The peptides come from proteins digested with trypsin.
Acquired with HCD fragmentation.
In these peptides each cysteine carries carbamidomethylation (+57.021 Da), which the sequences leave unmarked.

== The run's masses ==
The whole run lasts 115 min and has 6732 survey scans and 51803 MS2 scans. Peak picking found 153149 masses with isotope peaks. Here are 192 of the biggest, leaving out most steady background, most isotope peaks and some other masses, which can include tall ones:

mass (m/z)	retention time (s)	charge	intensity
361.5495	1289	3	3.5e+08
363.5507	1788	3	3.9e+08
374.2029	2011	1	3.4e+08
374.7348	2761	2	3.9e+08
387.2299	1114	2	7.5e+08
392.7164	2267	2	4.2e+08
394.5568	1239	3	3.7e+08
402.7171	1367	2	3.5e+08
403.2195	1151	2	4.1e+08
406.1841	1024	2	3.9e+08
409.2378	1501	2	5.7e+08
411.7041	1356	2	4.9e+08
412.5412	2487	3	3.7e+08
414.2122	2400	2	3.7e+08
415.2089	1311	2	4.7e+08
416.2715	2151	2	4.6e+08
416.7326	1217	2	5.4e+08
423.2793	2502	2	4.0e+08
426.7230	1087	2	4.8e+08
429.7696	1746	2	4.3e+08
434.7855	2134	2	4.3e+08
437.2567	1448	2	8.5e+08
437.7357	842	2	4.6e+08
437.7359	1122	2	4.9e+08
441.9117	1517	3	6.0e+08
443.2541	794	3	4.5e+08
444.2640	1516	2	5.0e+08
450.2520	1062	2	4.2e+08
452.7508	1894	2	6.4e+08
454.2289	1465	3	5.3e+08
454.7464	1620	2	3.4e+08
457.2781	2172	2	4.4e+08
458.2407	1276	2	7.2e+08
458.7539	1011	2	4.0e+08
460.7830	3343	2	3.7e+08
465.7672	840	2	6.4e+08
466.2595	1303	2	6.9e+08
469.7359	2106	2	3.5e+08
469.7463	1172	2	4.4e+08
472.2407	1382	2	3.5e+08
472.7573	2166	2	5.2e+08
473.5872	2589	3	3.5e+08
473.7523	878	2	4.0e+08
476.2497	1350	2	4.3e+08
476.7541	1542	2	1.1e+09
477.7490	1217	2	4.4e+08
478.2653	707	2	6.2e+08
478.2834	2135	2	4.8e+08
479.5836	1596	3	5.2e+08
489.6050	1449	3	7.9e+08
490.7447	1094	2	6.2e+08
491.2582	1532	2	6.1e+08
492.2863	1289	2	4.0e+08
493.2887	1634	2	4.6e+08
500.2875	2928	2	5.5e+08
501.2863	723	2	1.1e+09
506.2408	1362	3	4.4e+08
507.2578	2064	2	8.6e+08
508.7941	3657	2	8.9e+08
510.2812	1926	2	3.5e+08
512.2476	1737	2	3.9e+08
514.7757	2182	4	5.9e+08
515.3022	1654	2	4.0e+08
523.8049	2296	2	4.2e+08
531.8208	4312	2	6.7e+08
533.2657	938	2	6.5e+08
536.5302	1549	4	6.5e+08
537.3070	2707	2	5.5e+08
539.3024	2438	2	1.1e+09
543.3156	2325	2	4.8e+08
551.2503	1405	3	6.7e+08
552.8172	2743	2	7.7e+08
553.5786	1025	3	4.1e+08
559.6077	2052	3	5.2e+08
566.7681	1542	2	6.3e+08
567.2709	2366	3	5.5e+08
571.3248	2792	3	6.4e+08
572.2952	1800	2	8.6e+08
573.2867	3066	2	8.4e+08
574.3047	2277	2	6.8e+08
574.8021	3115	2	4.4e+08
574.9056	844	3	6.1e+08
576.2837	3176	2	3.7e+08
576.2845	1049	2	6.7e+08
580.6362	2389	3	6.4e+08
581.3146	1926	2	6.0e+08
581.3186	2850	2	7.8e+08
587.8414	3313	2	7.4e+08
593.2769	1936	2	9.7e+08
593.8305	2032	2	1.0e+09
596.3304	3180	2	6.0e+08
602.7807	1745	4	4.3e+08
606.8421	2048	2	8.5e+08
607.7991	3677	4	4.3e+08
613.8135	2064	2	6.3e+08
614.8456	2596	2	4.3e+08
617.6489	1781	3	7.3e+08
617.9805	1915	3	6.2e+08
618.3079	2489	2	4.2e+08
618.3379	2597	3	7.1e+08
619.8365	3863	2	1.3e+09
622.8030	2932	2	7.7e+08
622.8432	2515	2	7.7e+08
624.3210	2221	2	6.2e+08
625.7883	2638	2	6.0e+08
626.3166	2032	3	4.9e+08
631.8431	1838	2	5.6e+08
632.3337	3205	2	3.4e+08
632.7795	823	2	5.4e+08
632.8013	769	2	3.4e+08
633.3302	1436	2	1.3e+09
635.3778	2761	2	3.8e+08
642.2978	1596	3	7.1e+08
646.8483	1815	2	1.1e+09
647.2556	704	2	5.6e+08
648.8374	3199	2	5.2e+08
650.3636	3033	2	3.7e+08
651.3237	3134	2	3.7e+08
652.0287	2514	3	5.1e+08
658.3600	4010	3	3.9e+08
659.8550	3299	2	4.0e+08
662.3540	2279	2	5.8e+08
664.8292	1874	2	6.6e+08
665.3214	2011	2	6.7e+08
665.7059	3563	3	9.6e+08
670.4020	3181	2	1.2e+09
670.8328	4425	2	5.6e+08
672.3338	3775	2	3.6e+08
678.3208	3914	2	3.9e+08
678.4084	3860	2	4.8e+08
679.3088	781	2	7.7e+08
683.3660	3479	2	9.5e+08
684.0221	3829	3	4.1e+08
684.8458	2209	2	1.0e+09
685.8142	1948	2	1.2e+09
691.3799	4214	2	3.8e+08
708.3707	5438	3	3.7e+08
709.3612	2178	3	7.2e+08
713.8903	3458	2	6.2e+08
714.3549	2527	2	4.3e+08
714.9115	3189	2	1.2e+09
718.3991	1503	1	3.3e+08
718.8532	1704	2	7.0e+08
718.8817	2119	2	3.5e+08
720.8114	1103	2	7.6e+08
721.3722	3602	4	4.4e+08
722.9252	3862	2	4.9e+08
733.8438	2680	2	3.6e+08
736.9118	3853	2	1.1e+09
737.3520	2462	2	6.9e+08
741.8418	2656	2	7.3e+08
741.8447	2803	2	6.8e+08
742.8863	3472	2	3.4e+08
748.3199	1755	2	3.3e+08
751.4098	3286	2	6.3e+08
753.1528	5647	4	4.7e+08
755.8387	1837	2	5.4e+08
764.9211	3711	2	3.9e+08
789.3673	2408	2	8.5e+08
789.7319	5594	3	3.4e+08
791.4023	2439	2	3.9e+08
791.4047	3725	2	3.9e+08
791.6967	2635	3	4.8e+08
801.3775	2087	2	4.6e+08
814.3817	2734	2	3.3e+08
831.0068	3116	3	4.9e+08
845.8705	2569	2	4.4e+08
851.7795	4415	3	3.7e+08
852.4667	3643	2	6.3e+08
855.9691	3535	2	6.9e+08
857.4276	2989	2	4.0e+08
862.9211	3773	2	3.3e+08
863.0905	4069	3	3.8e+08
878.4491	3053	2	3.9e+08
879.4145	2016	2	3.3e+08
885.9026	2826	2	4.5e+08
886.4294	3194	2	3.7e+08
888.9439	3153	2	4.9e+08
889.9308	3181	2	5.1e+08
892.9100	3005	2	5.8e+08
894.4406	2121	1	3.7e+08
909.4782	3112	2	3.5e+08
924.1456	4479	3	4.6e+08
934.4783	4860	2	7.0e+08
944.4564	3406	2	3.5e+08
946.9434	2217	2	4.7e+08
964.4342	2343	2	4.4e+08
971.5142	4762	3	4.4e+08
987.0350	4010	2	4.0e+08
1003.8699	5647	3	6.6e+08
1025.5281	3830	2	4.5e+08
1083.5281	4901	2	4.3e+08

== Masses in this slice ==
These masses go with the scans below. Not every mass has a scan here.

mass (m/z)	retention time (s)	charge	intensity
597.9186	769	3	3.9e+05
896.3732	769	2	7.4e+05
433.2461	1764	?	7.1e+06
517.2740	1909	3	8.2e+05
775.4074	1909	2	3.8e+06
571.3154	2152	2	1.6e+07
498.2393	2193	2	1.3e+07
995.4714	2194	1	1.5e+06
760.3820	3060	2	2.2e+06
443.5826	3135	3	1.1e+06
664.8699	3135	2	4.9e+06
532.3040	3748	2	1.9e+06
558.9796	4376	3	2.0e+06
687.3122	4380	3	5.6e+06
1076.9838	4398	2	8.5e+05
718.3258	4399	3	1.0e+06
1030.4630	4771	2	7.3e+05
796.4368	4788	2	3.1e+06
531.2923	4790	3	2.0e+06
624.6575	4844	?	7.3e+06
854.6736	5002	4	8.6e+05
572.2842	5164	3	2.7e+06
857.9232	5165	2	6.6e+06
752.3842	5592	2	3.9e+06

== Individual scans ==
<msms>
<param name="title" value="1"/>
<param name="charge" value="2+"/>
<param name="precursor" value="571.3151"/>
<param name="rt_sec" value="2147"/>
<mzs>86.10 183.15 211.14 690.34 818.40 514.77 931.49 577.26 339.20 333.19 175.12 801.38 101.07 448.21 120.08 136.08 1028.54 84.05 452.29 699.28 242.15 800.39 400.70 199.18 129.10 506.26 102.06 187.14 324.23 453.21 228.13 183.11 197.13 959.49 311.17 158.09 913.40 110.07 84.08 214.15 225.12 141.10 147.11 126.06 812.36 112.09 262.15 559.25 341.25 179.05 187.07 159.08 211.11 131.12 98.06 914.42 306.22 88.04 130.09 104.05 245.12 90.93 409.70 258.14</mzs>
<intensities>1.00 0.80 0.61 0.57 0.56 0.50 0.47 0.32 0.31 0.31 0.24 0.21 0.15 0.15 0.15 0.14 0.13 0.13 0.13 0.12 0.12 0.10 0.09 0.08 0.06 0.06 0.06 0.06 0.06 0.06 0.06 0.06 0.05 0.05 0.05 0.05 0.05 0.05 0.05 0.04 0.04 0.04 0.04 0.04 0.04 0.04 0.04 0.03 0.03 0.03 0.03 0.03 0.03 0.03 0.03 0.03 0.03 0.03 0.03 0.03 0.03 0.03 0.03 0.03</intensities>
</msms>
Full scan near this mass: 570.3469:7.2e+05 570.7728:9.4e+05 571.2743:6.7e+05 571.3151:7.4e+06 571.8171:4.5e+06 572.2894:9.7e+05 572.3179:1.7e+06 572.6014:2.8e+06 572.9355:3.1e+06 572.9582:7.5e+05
Sequences that fit:
#1 LPLQIEDASR | almost certain
Marked peaks: immonium L/I (86.10), a2 (183.15), b2 (211.14), y6 (690.34), y7 (818.40), y9++ (514.77), y8 (931.49), y5 (577.26), int. PLQ (339.20), y3 (333.19), y1 (175.12), y7-NH3 (801.38), immonium Q (101.07), y4 (448.21), y9 (1028.54), immonium E-H2O (84.05), b4 (452.29), int. LQ (242.15), y7-H2O (800.39), y7-H2O++ (400.70), y9-NH3++ (506.26), immonium E (102.06), b3 (324.23), y1-NH3 (158.09), int. LQ-CO (214.15), immonium R-NH3 (112.09), y2 (262.15), y5-H2O (559.25), int. DA (187.07), int. AS (159.08), b3-H2O (306.22), immonium D (88.04), y2-NH3 (245.12), y7++ (409.70)

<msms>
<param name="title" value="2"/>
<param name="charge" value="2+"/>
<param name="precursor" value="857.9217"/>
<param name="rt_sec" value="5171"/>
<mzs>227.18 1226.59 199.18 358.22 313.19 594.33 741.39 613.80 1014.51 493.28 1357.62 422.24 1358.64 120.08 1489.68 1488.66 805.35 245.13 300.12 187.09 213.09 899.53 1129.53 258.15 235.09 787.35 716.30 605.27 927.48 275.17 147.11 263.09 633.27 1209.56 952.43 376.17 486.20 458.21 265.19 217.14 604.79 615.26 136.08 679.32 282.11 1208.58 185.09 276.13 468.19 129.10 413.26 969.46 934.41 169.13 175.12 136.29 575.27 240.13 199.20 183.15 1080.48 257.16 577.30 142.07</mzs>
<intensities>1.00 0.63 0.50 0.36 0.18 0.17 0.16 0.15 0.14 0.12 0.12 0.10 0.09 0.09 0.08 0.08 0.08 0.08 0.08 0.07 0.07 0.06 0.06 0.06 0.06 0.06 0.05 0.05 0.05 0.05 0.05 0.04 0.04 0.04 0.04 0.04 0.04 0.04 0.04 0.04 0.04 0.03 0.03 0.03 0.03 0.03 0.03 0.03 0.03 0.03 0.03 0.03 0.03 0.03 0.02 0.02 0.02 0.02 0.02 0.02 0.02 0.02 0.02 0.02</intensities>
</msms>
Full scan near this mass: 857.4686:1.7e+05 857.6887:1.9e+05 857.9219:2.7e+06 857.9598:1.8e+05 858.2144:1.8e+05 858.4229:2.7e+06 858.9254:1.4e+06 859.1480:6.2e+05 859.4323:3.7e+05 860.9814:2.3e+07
Sequences that fit:
#1 LLMMPDSWFTAFQK | almost certain
Marked peaks: b2 (227.18), y10 (1226.59), a2 (199.18), b3 (358.22), y5 (594.33), y6 (741.39), y10++ (613.80), y8 (1014.51), y4 (493.28), y11 (1357.62), y3 (422.24), immonium F (120.08), y12 isotope (1489.68), y12 (1488.66), int. LM (245.13), int. PDS (300.12), int. PD (213.09), y9 (1129.53), y2-NH3 (258.15), int. MM-CO (235.09), y7 (927.48), y2 (275.17), y1 (147.11), int. MM (263.09), int. PDSWF (633.27), y10-NH3 (1209.56), int. LMM (376.17), int. PDSW (486.20), int. LM-CO (217.14), y10-H2O++ (604.79), y11++ (679.32), int. PDS-H2O (282.11), y10-H2O (1208.58), int. PD-CO (185.09), int. FQ (276.13), y1-H2O (129.10), y2-H2O (257.16), y5-NH3 (577.30)

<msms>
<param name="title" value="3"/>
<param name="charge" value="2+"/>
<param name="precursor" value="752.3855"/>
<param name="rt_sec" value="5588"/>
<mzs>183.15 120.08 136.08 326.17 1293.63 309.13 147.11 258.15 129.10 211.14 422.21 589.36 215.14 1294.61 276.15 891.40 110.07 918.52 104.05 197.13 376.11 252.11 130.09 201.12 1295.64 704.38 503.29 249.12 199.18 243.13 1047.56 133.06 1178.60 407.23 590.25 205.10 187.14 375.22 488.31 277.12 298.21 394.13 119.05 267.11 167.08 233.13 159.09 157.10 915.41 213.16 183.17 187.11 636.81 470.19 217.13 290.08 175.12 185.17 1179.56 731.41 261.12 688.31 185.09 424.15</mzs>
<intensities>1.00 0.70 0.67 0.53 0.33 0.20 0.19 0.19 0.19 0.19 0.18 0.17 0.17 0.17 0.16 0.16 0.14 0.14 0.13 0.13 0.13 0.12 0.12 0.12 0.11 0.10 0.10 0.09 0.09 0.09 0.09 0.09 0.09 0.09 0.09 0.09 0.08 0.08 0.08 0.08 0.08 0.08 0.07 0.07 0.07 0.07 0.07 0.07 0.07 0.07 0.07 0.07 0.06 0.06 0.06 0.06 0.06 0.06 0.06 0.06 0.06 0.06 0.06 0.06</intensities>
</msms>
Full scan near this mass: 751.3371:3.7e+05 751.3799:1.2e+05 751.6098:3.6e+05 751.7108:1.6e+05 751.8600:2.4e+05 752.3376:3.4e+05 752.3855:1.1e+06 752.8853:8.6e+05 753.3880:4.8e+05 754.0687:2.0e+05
Sequences that fit:
#1 PIDMETIDTLVEK | almost certain
Marked peaks: a2 (183.15), b3 (326.17), y11 (1293.63), y1 (147.11), y2-H2O (258.15), y1-H2O (129.10), b2 (211.14), y5 (589.36), y2 (276.15), y8 (918.52), immonium M (104.05), int. DME (376.11), y1-NH3 (130.09), y6 (704.38), y9 (1047.56), y10 (1178.60), y3 (375.22), y4 (488.31), b8 (915.41)

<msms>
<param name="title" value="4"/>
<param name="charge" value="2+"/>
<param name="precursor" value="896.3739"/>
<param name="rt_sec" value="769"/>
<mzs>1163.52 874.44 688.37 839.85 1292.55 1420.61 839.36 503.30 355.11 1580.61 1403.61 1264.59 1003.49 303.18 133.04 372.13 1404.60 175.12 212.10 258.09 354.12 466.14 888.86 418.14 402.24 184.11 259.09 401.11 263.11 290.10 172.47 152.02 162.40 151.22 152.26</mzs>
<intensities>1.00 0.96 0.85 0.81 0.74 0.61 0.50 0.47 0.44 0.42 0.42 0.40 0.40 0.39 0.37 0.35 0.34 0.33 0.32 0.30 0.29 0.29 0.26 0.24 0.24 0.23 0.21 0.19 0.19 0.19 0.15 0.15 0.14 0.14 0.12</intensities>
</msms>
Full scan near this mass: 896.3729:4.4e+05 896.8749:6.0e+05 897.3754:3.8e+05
Sequences that fit:
#1 NPCQECEGEGQTVQR | almost certain
Marked peaks: y10 (1163.52), y8 (874.44), y6 (688.37), y14++ isotope (839.85), y11 (1292.55), y12 (1420.61), y14++ (839.36), y4 (503.30), b3-NH3 (355.11), y9 (1003.49), y2 (303.18), immonium C(cam) (133.04), b3 (372.13), y1 (175.12), b2 (212.10), int. PC (258.09), b3-H2O (354.12), int. CQE (418.14), y3 (402.24), a2 (184.11)

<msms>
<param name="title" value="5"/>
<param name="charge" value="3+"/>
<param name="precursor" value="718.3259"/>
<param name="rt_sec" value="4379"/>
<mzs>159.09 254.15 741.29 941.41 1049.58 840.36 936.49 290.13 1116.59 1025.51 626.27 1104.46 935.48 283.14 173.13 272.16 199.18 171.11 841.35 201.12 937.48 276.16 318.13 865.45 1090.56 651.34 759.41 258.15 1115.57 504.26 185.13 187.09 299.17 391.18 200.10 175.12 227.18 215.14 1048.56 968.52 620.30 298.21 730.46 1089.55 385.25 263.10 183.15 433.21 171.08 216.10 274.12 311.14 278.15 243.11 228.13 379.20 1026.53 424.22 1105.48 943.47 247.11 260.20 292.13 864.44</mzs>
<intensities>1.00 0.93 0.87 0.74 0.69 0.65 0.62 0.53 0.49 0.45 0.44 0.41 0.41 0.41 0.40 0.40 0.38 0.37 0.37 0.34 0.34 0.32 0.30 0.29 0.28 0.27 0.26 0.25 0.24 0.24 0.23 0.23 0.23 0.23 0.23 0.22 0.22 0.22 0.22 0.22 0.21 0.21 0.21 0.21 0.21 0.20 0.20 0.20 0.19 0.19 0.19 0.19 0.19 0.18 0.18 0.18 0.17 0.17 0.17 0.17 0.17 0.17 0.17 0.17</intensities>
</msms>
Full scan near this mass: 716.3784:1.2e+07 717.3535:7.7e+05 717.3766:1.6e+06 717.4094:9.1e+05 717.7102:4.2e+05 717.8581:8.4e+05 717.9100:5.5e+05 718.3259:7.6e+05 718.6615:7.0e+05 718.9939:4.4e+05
Sequences that fit:
#1 AVFDWSTELYTVDCSTMK | almost certain
Marked peaks: immonium W (159.09), y6 (741.29), y8 (941.41), y7 (840.36), y5 (626.27), y9 (1104.46), b2 (171.11), int. STE (318.13), b4 (433.21), y2 (278.15), y3 (379.20)

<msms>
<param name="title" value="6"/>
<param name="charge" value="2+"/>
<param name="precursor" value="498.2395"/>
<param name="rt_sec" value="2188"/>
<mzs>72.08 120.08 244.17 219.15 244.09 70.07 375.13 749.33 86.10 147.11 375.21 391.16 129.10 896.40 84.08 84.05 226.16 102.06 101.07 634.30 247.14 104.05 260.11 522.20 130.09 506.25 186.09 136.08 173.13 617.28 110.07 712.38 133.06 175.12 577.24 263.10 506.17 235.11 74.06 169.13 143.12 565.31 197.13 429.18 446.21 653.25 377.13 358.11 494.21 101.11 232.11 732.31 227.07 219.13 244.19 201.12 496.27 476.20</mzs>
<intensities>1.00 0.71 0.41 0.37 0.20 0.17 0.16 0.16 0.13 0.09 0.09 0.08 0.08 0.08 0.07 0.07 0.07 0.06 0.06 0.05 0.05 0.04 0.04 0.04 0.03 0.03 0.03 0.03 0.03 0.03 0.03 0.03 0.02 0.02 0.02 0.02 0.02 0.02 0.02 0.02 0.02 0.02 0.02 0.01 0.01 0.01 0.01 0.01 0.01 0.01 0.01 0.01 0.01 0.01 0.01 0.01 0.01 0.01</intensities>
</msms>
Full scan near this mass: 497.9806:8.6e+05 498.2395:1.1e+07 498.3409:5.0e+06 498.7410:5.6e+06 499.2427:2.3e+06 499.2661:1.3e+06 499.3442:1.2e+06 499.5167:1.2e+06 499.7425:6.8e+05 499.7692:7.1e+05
Sequences that fit:
#1 VFDQMMPK | almost certain
Marked peaks: immonium V (72.08), immonium F (120.08), y2 (244.17), a2 (219.15), int. DQ (244.09), immonium P (70.07), int. DQM (375.13), y6 (749.33), y1 (147.11), y3 (375.21), int. FDQ (391.16), y1-H2O (129.10), y7 (896.40), immonium K-NH3 (84.08), immonium Q-NH3 (84.05), y2-H2O (226.16), immonium Q (101.07), y5 (634.30), b2 (247.14), immonium M (104.05), int. QM (260.11), int. FDQM (522.20), y1-NH3 (130.09), y4 (506.25), y5-NH3 (617.28), int. FD (263.10), int. DQMM (506.17), int. FD-CO (235.11), immonium K (101.11), int. QM-CO (232.11), y6-NH3 (732.31)

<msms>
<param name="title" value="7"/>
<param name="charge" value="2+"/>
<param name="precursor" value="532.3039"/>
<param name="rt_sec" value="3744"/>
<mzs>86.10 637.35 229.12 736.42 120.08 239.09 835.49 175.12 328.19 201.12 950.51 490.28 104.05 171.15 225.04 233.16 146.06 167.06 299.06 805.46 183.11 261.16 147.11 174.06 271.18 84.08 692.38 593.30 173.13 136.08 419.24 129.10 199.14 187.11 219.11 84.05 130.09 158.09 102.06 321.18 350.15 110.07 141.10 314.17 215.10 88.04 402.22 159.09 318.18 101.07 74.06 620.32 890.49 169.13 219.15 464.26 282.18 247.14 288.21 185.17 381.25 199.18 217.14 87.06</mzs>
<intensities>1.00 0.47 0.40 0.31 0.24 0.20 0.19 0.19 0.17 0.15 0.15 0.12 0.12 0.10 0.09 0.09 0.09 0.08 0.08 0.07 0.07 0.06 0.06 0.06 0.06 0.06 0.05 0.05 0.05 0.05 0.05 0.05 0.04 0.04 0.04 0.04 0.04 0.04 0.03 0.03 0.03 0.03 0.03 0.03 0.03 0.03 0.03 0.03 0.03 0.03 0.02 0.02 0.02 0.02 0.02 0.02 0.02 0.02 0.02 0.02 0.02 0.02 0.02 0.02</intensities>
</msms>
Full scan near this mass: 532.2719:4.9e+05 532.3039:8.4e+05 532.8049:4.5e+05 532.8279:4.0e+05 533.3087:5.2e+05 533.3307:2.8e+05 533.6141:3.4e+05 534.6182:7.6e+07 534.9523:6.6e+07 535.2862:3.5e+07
Sequences that fit:
#1 IDVVFAMIR | almost certain
Marked peaks: immonium L/I (86.10), y5 (637.35), b2 (229.12), y6 (736.42), immonium F (120.08), y7 (835.49), y1 (175.12), b3 (328.19), a2 (201.12), y8 (950.51), y4 (490.28), immonium M (104.05), int. VV-CO (171.15), y2-NH3 (271.18), y3 (419.24), int. VV (199.14), int. DV-CO (187.11), int. FA (219.11), y1-NH3 (158.09), int. FAM (350.15), int. DVV (314.17), int. DV (215.10), immonium D (88.04), y3-NH3 (402.22), int. VFA (318.18), y5-NH3 (620.32), int. VF-CO (219.15), int. VF (247.14), y2 (288.21)

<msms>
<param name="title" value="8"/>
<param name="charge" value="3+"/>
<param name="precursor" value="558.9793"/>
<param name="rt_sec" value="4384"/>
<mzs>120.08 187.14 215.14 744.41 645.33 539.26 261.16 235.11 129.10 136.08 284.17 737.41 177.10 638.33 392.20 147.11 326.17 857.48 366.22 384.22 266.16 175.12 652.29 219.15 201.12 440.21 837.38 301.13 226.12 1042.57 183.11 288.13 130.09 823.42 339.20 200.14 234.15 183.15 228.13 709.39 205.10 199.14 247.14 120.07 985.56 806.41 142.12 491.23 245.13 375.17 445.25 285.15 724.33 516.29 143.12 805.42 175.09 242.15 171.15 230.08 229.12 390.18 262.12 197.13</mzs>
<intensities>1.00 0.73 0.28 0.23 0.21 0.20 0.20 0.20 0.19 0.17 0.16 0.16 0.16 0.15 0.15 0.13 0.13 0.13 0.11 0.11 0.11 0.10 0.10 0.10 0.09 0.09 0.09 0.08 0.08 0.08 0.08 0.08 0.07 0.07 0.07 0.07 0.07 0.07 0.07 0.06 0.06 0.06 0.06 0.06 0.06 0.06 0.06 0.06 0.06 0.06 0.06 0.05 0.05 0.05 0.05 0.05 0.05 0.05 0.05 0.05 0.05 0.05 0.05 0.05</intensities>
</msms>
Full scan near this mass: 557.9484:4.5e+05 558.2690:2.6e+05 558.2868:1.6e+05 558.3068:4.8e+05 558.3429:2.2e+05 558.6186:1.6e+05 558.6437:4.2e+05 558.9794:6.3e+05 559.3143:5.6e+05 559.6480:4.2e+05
Sequences that fit:
#1 TLITGFNAIVDFVHK | almost certain
Marked peaks: immonium F (120.08), a2 (187.14), b2 (215.14), y6 (744.41), y5 (645.33), y1-H2O (129.10), y2 (284.17), int. GF-CO (177.10), y1 (147.11), y7 (857.48), y3-NH3 (366.22), y2-H2O (266.16), int. FV-CO (219.15), y9 (1042.57), y1-NH3 (130.09), int. GF (205.10), int. FV (247.14), int. GFNA (390.18), int. FN (262.12), b2-H2O (197.13)
Probably mixed in: QVGVPLDNIVVFMNK (3+, m/z 558.31): b2 (228.13), y2 (261.16), b3 (285.15), b4 (384.22), y3 (392.20), y4 (539.26), y5 (638.33), y6 (737.41)

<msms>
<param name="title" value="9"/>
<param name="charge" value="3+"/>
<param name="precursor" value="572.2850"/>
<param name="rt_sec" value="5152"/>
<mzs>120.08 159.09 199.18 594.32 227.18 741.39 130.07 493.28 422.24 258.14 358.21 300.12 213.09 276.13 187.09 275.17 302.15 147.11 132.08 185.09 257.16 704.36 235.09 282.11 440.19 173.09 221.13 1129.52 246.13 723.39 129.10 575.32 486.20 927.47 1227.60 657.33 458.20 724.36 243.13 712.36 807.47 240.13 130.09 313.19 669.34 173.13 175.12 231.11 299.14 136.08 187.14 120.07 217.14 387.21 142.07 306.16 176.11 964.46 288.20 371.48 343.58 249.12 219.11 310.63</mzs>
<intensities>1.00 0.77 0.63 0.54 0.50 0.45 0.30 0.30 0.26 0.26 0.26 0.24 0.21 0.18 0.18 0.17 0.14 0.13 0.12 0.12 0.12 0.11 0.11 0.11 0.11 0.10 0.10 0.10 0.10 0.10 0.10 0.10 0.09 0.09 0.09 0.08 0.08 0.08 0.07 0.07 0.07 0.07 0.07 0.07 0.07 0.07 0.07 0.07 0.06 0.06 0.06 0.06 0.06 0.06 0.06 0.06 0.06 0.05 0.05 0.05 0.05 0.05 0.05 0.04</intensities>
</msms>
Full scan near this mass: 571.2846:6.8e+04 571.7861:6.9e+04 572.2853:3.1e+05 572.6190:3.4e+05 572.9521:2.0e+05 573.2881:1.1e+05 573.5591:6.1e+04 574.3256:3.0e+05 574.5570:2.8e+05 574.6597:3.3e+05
The same neutral mass as scan 2, in a different charge state and at about the same time. Recurring here: scan 2's y1, y2, y3, y4, y5, y6, y7 and y9.
Sequences that fit:
#1 LLMMPDSWFTAFQK | almost certain
Marked peaks: immonium F (120.08), immonium W (159.09), a2 (199.18), y5 (594.32), b2 (227.18), y6 (741.39), y4 (493.28), y3 (422.24), y2-NH3 (258.14), b3 (358.21), int. PDS (300.12), int. PD (213.09), int. FQ (276.13), y2 (275.17), y1 (147.11), int. PD-CO (185.09), y2-H2O (257.16), int. PDS-H2O (282.11), int. TA (173.09), int. FT-CO (221.13), y9 (1129.52), y1-H2O (129.10), int. PDSW (486.20), y7 (927.47), y6-NH3 (724.36), y1-NH3 (130.09), int. FT-H2O (231.11), int. FT (249.12), int. AF (219.11)

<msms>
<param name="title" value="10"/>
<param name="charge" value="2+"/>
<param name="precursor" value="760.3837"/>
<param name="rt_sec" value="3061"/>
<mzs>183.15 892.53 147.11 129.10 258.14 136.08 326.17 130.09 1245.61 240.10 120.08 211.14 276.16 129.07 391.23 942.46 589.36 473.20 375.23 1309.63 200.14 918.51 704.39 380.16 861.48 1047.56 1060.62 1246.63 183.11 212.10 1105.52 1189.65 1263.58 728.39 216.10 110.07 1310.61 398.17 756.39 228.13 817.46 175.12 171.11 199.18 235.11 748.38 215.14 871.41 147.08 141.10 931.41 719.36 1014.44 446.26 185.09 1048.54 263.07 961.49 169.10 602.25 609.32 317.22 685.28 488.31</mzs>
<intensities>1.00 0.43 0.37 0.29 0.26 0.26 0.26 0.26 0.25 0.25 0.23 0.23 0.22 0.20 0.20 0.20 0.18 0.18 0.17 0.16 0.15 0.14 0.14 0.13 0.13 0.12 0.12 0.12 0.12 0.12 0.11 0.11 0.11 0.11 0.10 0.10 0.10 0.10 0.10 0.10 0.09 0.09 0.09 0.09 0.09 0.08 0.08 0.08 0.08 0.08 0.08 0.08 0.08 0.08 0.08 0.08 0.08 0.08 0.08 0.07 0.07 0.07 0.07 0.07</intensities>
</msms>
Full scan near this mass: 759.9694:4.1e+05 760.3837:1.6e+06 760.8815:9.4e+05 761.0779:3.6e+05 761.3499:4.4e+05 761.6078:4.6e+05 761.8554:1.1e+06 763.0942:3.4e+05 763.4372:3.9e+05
Relative to scan 3, this peptide measures about 16.00 Da heavier. Shared peaks include scan 3's y1, y2, y3, y4, y5, y6, y8 and y9. Shifted by that mass: scan 3's b8 to 931.41, y11 to 1309.63.
Sequences that fit:
#1 PIDM[Oxidation]ETIDTLVEK | almost certain
Marked peaks: a2 (183.15), y1 (147.11), y1-H2O (129.10), y2-H2O (258.14), b3 (326.17), y1-NH3 (130.09), b2 (211.14), y2 (276.16), y5 (589.36), b4 (473.20), y3 (375.23), y11 (1309.63), y8 (918.51), y6 (704.39), y9 (1047.56), p-CH4SO++ (728.39), y7 (817.46), int. TI (215.14), b8 (931.41), b9-H2O (1014.44), int. DM[Oxidation] (263.07), b5 (602.25), b6-H2O (685.28), y4 (488.31)

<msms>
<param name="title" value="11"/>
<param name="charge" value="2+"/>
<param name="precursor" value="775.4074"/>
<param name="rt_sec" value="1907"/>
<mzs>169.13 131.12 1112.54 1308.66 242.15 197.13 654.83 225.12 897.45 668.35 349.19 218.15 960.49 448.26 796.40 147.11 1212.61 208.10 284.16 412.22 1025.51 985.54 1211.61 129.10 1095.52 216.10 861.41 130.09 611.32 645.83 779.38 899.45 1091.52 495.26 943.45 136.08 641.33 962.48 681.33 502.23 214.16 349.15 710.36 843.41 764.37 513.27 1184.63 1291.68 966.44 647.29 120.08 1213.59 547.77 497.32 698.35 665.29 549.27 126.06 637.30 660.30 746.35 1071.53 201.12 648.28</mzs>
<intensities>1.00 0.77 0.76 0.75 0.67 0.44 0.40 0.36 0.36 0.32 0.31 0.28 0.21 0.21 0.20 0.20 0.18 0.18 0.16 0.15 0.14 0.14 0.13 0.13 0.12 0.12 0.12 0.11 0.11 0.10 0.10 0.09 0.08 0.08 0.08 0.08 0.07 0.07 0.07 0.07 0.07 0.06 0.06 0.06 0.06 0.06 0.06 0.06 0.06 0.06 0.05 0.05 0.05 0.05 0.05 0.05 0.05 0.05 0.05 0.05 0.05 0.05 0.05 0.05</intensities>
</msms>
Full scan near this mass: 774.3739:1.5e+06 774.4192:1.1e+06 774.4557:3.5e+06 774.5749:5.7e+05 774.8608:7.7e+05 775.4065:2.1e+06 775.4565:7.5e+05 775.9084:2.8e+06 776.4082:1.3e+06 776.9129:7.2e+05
Sequences that fit:
#1 LQPVSQTQGYVMAK | almost certain
Marked peaks: int. PV-CO (169.13), y10 (1112.54), y12 (1308.66), b2 (242.15), int. PV (197.13), y12++ (654.83), b2-NH3 (225.12), y8 (897.45), y6 (668.35), y3 (349.19), y2 (218.15), y4 (448.26), y7 (796.40), y1 (147.11), y11 isotope (1212.61), int. PVS (284.16), int. QPVS (412.22), y9 (1025.51), y11 (1211.61), y1-H2O (129.10), y10-NH3 (1095.52), int. SQ (216.10), y1-NH3 (130.09), y5 (611.32), y12-H2O++ (645.83), y7-NH3 (779.38), immonium Y (136.08), int. PVSQTQ (641.33), a2 (214.16), int. QGY (349.15), y13-NH3++ (710.36), int. PVSQT (513.27), y10-H2O++ (547.77), y2-NH3 (201.12)

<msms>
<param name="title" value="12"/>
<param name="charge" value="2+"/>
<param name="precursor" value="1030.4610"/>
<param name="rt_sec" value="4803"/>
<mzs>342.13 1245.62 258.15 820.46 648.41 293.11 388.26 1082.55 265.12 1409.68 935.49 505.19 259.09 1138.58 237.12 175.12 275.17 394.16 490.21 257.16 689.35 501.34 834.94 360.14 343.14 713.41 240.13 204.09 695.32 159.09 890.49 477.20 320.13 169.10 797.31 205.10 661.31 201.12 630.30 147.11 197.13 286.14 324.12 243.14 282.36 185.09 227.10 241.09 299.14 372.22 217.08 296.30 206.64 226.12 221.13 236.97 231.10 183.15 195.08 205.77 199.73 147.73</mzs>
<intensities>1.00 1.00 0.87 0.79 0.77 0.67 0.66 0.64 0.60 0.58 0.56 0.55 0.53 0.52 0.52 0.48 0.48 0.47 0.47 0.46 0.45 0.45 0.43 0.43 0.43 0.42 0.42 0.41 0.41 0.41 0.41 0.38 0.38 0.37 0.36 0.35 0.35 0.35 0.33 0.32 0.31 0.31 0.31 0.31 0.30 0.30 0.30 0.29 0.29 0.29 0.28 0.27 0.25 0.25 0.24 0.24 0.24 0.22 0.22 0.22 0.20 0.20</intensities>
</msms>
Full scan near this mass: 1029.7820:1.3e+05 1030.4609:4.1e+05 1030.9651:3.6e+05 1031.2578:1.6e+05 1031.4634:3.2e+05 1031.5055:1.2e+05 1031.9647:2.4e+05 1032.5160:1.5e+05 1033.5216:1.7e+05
Sequences that fit:
#1 EETYEYYFDGDFLIQK | almost certain
Marked peaks: b3-H2O (342.13), y10 (1245.62), y2-NH3 (258.15), y7 (820.46), y5 (648.41), y3 (388.26), y9 (1082.55), y8 (935.49), b4-H2O (505.19), b2 (259.09), y2 (275.17), int. ETY (394.16), y2-H2O (257.16), y4 (501.34), b3 (360.14), int. FDG (320.13), b6-H2O (797.31), y1 (147.11), b2-H2O (241.09), a2 (231.10)

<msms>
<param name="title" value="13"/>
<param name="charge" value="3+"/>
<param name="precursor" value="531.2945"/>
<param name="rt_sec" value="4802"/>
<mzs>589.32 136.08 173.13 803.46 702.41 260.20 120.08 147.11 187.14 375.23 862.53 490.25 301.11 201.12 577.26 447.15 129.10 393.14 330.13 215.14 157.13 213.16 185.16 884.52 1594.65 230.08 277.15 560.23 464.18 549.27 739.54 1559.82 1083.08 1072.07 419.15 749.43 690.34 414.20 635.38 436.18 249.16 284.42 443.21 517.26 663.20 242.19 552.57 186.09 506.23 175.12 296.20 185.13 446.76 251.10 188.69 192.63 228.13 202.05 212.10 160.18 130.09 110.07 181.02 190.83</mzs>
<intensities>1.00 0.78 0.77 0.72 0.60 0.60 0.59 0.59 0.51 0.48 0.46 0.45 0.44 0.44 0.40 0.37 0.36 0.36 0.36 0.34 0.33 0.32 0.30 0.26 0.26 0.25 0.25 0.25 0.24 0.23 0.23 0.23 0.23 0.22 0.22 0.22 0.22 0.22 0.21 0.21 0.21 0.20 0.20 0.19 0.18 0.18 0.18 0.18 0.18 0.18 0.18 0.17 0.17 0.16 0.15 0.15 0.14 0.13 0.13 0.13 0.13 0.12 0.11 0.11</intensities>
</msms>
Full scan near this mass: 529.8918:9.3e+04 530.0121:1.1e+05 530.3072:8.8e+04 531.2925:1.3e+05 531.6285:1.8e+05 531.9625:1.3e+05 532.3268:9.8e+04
Sequences that fit:
#1 IANDYIVTLVDDLK | almost certain
Marked peaks: y5 (589.32), immonium Y (136.08), y7 (803.46), y6 (702.41), y2 (260.20), y1 (147.11), y3 (375.23), y4 (490.25), int. AND (301.11), b5 (577.26), y1-H2O (129.10), int. NDY (393.14), int. VDD (330.13), a2 (157.13), y8-H2O (884.52), b5-NH3 (560.23), int. ANDY (464.18), a5 (549.27), b4 (414.20), y2-H2O (242.19), int. NDYI (506.23), b2 (185.13), y1-NH3 (130.09)

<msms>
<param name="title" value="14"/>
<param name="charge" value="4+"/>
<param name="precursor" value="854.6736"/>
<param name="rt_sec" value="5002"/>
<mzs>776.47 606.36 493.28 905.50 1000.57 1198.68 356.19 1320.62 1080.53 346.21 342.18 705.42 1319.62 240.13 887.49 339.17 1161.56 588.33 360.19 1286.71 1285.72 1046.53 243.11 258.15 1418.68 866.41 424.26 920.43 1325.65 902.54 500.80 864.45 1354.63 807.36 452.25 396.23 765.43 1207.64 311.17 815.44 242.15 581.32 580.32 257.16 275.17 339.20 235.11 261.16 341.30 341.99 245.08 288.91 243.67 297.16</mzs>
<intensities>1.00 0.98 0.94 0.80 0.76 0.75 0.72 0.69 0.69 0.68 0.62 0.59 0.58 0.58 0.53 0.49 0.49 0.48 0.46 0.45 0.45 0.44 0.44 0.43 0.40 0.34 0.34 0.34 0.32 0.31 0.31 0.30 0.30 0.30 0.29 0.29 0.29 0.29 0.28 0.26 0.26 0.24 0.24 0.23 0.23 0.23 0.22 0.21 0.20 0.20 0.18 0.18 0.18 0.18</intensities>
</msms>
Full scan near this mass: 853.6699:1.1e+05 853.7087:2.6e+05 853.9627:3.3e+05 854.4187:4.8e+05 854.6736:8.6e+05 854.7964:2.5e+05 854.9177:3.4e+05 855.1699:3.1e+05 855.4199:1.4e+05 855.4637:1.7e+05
Sequences that fit:
#1 QNLLQSVLWDQHLAGSMDNGGNMEAVLFAQK at M+1 | more likely than not
#2 QNLLQSVLWDQHLAGSMDN[Deamidated]GGNMEAVLFAQK | less likely
Marked peaks, assuming the first: y7 (776.47), y5 (606.36), y4 (493.28), y8 (905.50), b3 (356.19), y3 (346.21), y6 (705.42), y8-H2O (887.49), b3-NH3 (339.17), b2 (243.11), y2-NH3 (258.15), y18++ (920.43), b4-NH3 (452.25), b7-H2O (765.43), y11 (1207.64), b14-NH3++ (815.44), int. LQ (242.15), b5-NH3 isotope (581.32), b5-NH3 (580.32), y2-H2O (257.16), y2 (275.17), int. LF (261.16)

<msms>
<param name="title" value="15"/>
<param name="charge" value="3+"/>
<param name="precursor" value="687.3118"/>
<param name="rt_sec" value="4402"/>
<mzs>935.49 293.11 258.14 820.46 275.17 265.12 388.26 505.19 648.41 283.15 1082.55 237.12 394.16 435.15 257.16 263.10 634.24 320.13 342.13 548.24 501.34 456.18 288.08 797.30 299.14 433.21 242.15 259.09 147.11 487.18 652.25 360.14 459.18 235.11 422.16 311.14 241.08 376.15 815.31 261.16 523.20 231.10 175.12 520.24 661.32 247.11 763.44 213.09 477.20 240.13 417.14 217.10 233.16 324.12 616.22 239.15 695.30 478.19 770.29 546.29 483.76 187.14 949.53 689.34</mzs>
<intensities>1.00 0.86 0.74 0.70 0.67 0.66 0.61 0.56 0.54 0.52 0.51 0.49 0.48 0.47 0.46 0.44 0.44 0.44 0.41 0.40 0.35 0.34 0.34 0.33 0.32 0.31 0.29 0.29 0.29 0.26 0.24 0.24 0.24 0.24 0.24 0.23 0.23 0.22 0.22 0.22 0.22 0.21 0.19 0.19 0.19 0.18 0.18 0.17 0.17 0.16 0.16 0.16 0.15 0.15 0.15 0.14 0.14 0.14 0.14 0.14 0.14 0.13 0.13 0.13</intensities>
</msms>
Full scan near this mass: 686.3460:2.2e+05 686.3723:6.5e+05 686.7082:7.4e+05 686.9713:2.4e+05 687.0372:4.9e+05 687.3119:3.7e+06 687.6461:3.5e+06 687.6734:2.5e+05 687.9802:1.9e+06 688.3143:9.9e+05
Same neutral mass as scan 12, in a different charge state, but 7 min earlier. Shared peaks include scan 12's y1, y2, y3, y4, y5, y7, y8 and y9.
Sequences that fit:
#1 EETYEYYFDGDFLIQK | almost certain
Marked peaks: y8 (935.49), int. YE (293.11), y2-NH3 (258.14), y7 (820.46), y2 (275.17), int. TY (265.12), y3 (388.26), b4-H2O (505.19), y5 (648.41), int. YF-CO (283.15), y9 (1082.55), int. TY-CO (237.12), int. ETY (394.16), int. FDGD (435.15), y2-H2O (257.16), int. FD (263.10), b5-H2O (634.24), int. FDG (320.13), b3-H2O (342.13), y4 (501.34), int. YEY (456.18), int. DGD (288.08), b6-H2O (797.30), int. GDFL (433.21), int. IQ (242.15), b2 (259.09), y1 (147.11), b5 (652.25), b3 (360.14), int. FD-CO (235.11), int. YF (311.14), b2-H2O (241.08), int. ETY-H2O (376.15), b6 (815.31), int. FL (261.16), b4 (523.20), a2 (231.10), int. TY-H2O (247.11), y6 (763.44), int. FL-CO (233.16)

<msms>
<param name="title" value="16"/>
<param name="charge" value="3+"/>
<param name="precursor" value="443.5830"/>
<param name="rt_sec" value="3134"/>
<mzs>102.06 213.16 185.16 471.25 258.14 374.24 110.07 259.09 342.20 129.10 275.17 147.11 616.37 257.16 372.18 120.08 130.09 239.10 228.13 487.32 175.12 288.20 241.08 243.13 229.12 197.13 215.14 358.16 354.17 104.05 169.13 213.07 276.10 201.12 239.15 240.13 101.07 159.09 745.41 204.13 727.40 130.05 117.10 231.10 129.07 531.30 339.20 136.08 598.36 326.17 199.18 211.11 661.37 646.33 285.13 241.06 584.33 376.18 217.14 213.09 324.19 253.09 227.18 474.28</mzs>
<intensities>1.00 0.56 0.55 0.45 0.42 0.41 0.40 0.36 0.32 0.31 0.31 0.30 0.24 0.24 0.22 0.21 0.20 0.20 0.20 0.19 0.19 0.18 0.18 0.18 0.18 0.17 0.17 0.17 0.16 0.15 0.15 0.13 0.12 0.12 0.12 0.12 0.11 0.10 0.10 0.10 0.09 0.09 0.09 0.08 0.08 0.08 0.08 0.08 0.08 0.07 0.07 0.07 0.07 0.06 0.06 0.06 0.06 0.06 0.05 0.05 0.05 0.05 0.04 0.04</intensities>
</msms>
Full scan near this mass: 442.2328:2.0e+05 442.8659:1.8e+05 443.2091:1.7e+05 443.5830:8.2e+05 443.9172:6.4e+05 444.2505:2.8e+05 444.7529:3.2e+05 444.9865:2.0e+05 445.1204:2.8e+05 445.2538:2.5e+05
Sequences that fit:
#1 IVEEIEEIVQK | almost certain
Marked peaks: immonium E (102.06), b2 (213.16), a2 (185.16), b4 (471.25), y2-NH3 (258.14), y3 (374.24), b3 (342.20), y1-H2O (129.10), y2 (275.17), y1 (147.11), y5 (616.37), y2-H2O (257.16), int. EEI (372.18), y1-NH3 (130.09), y4 (487.32), int. VEE (358.16), int. EEI-H2O (354.17), immonium Q (101.07), y6 (745.41), y6-H2O (727.40), y5-H2O (598.36), b5 (584.33), b3-H2O (324.19)

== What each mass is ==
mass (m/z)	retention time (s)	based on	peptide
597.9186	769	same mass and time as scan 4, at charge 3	NPCQECEGEGQTVQR
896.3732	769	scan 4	NPCQECEGEGQTVQR
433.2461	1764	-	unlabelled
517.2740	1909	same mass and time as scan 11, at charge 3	LQPVSQTQGYVMAK
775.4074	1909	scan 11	LQPVSQTQGYVMAK
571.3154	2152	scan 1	LPLQIEDASR
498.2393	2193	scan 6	VFDQMMPK
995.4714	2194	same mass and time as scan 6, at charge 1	VFDQMMPK
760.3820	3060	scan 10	PIDM[Oxidation]ETIDTLVEK
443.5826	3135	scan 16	IVEEIEEIVQK
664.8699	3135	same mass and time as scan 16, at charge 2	IVEEIEEIVQK
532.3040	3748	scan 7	IDVVFAMIR
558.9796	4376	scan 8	TLITGFNAIVDFVHK
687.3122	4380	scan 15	EETYEYYFDGDFLIQK
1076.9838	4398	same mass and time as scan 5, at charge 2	AVFDWSTELYTVDCSTMK
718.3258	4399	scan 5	AVFDWSTELYTVDCSTMK
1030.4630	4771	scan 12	EETYEYYFDGDFLIQK
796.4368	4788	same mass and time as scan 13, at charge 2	IANDYIVTLVDDLK
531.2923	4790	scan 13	IANDYIVTLVDDLK
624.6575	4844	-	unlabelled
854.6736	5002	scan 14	QNLLQSVLWDQHLAGSMDNGGNMEAVLFAQK at M+1 (uncertain)
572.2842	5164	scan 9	LLMMPDSWFTAFQK
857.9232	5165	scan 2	LLMMPDSWFTAFQK
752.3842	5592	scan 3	PIDMETIDTLVEK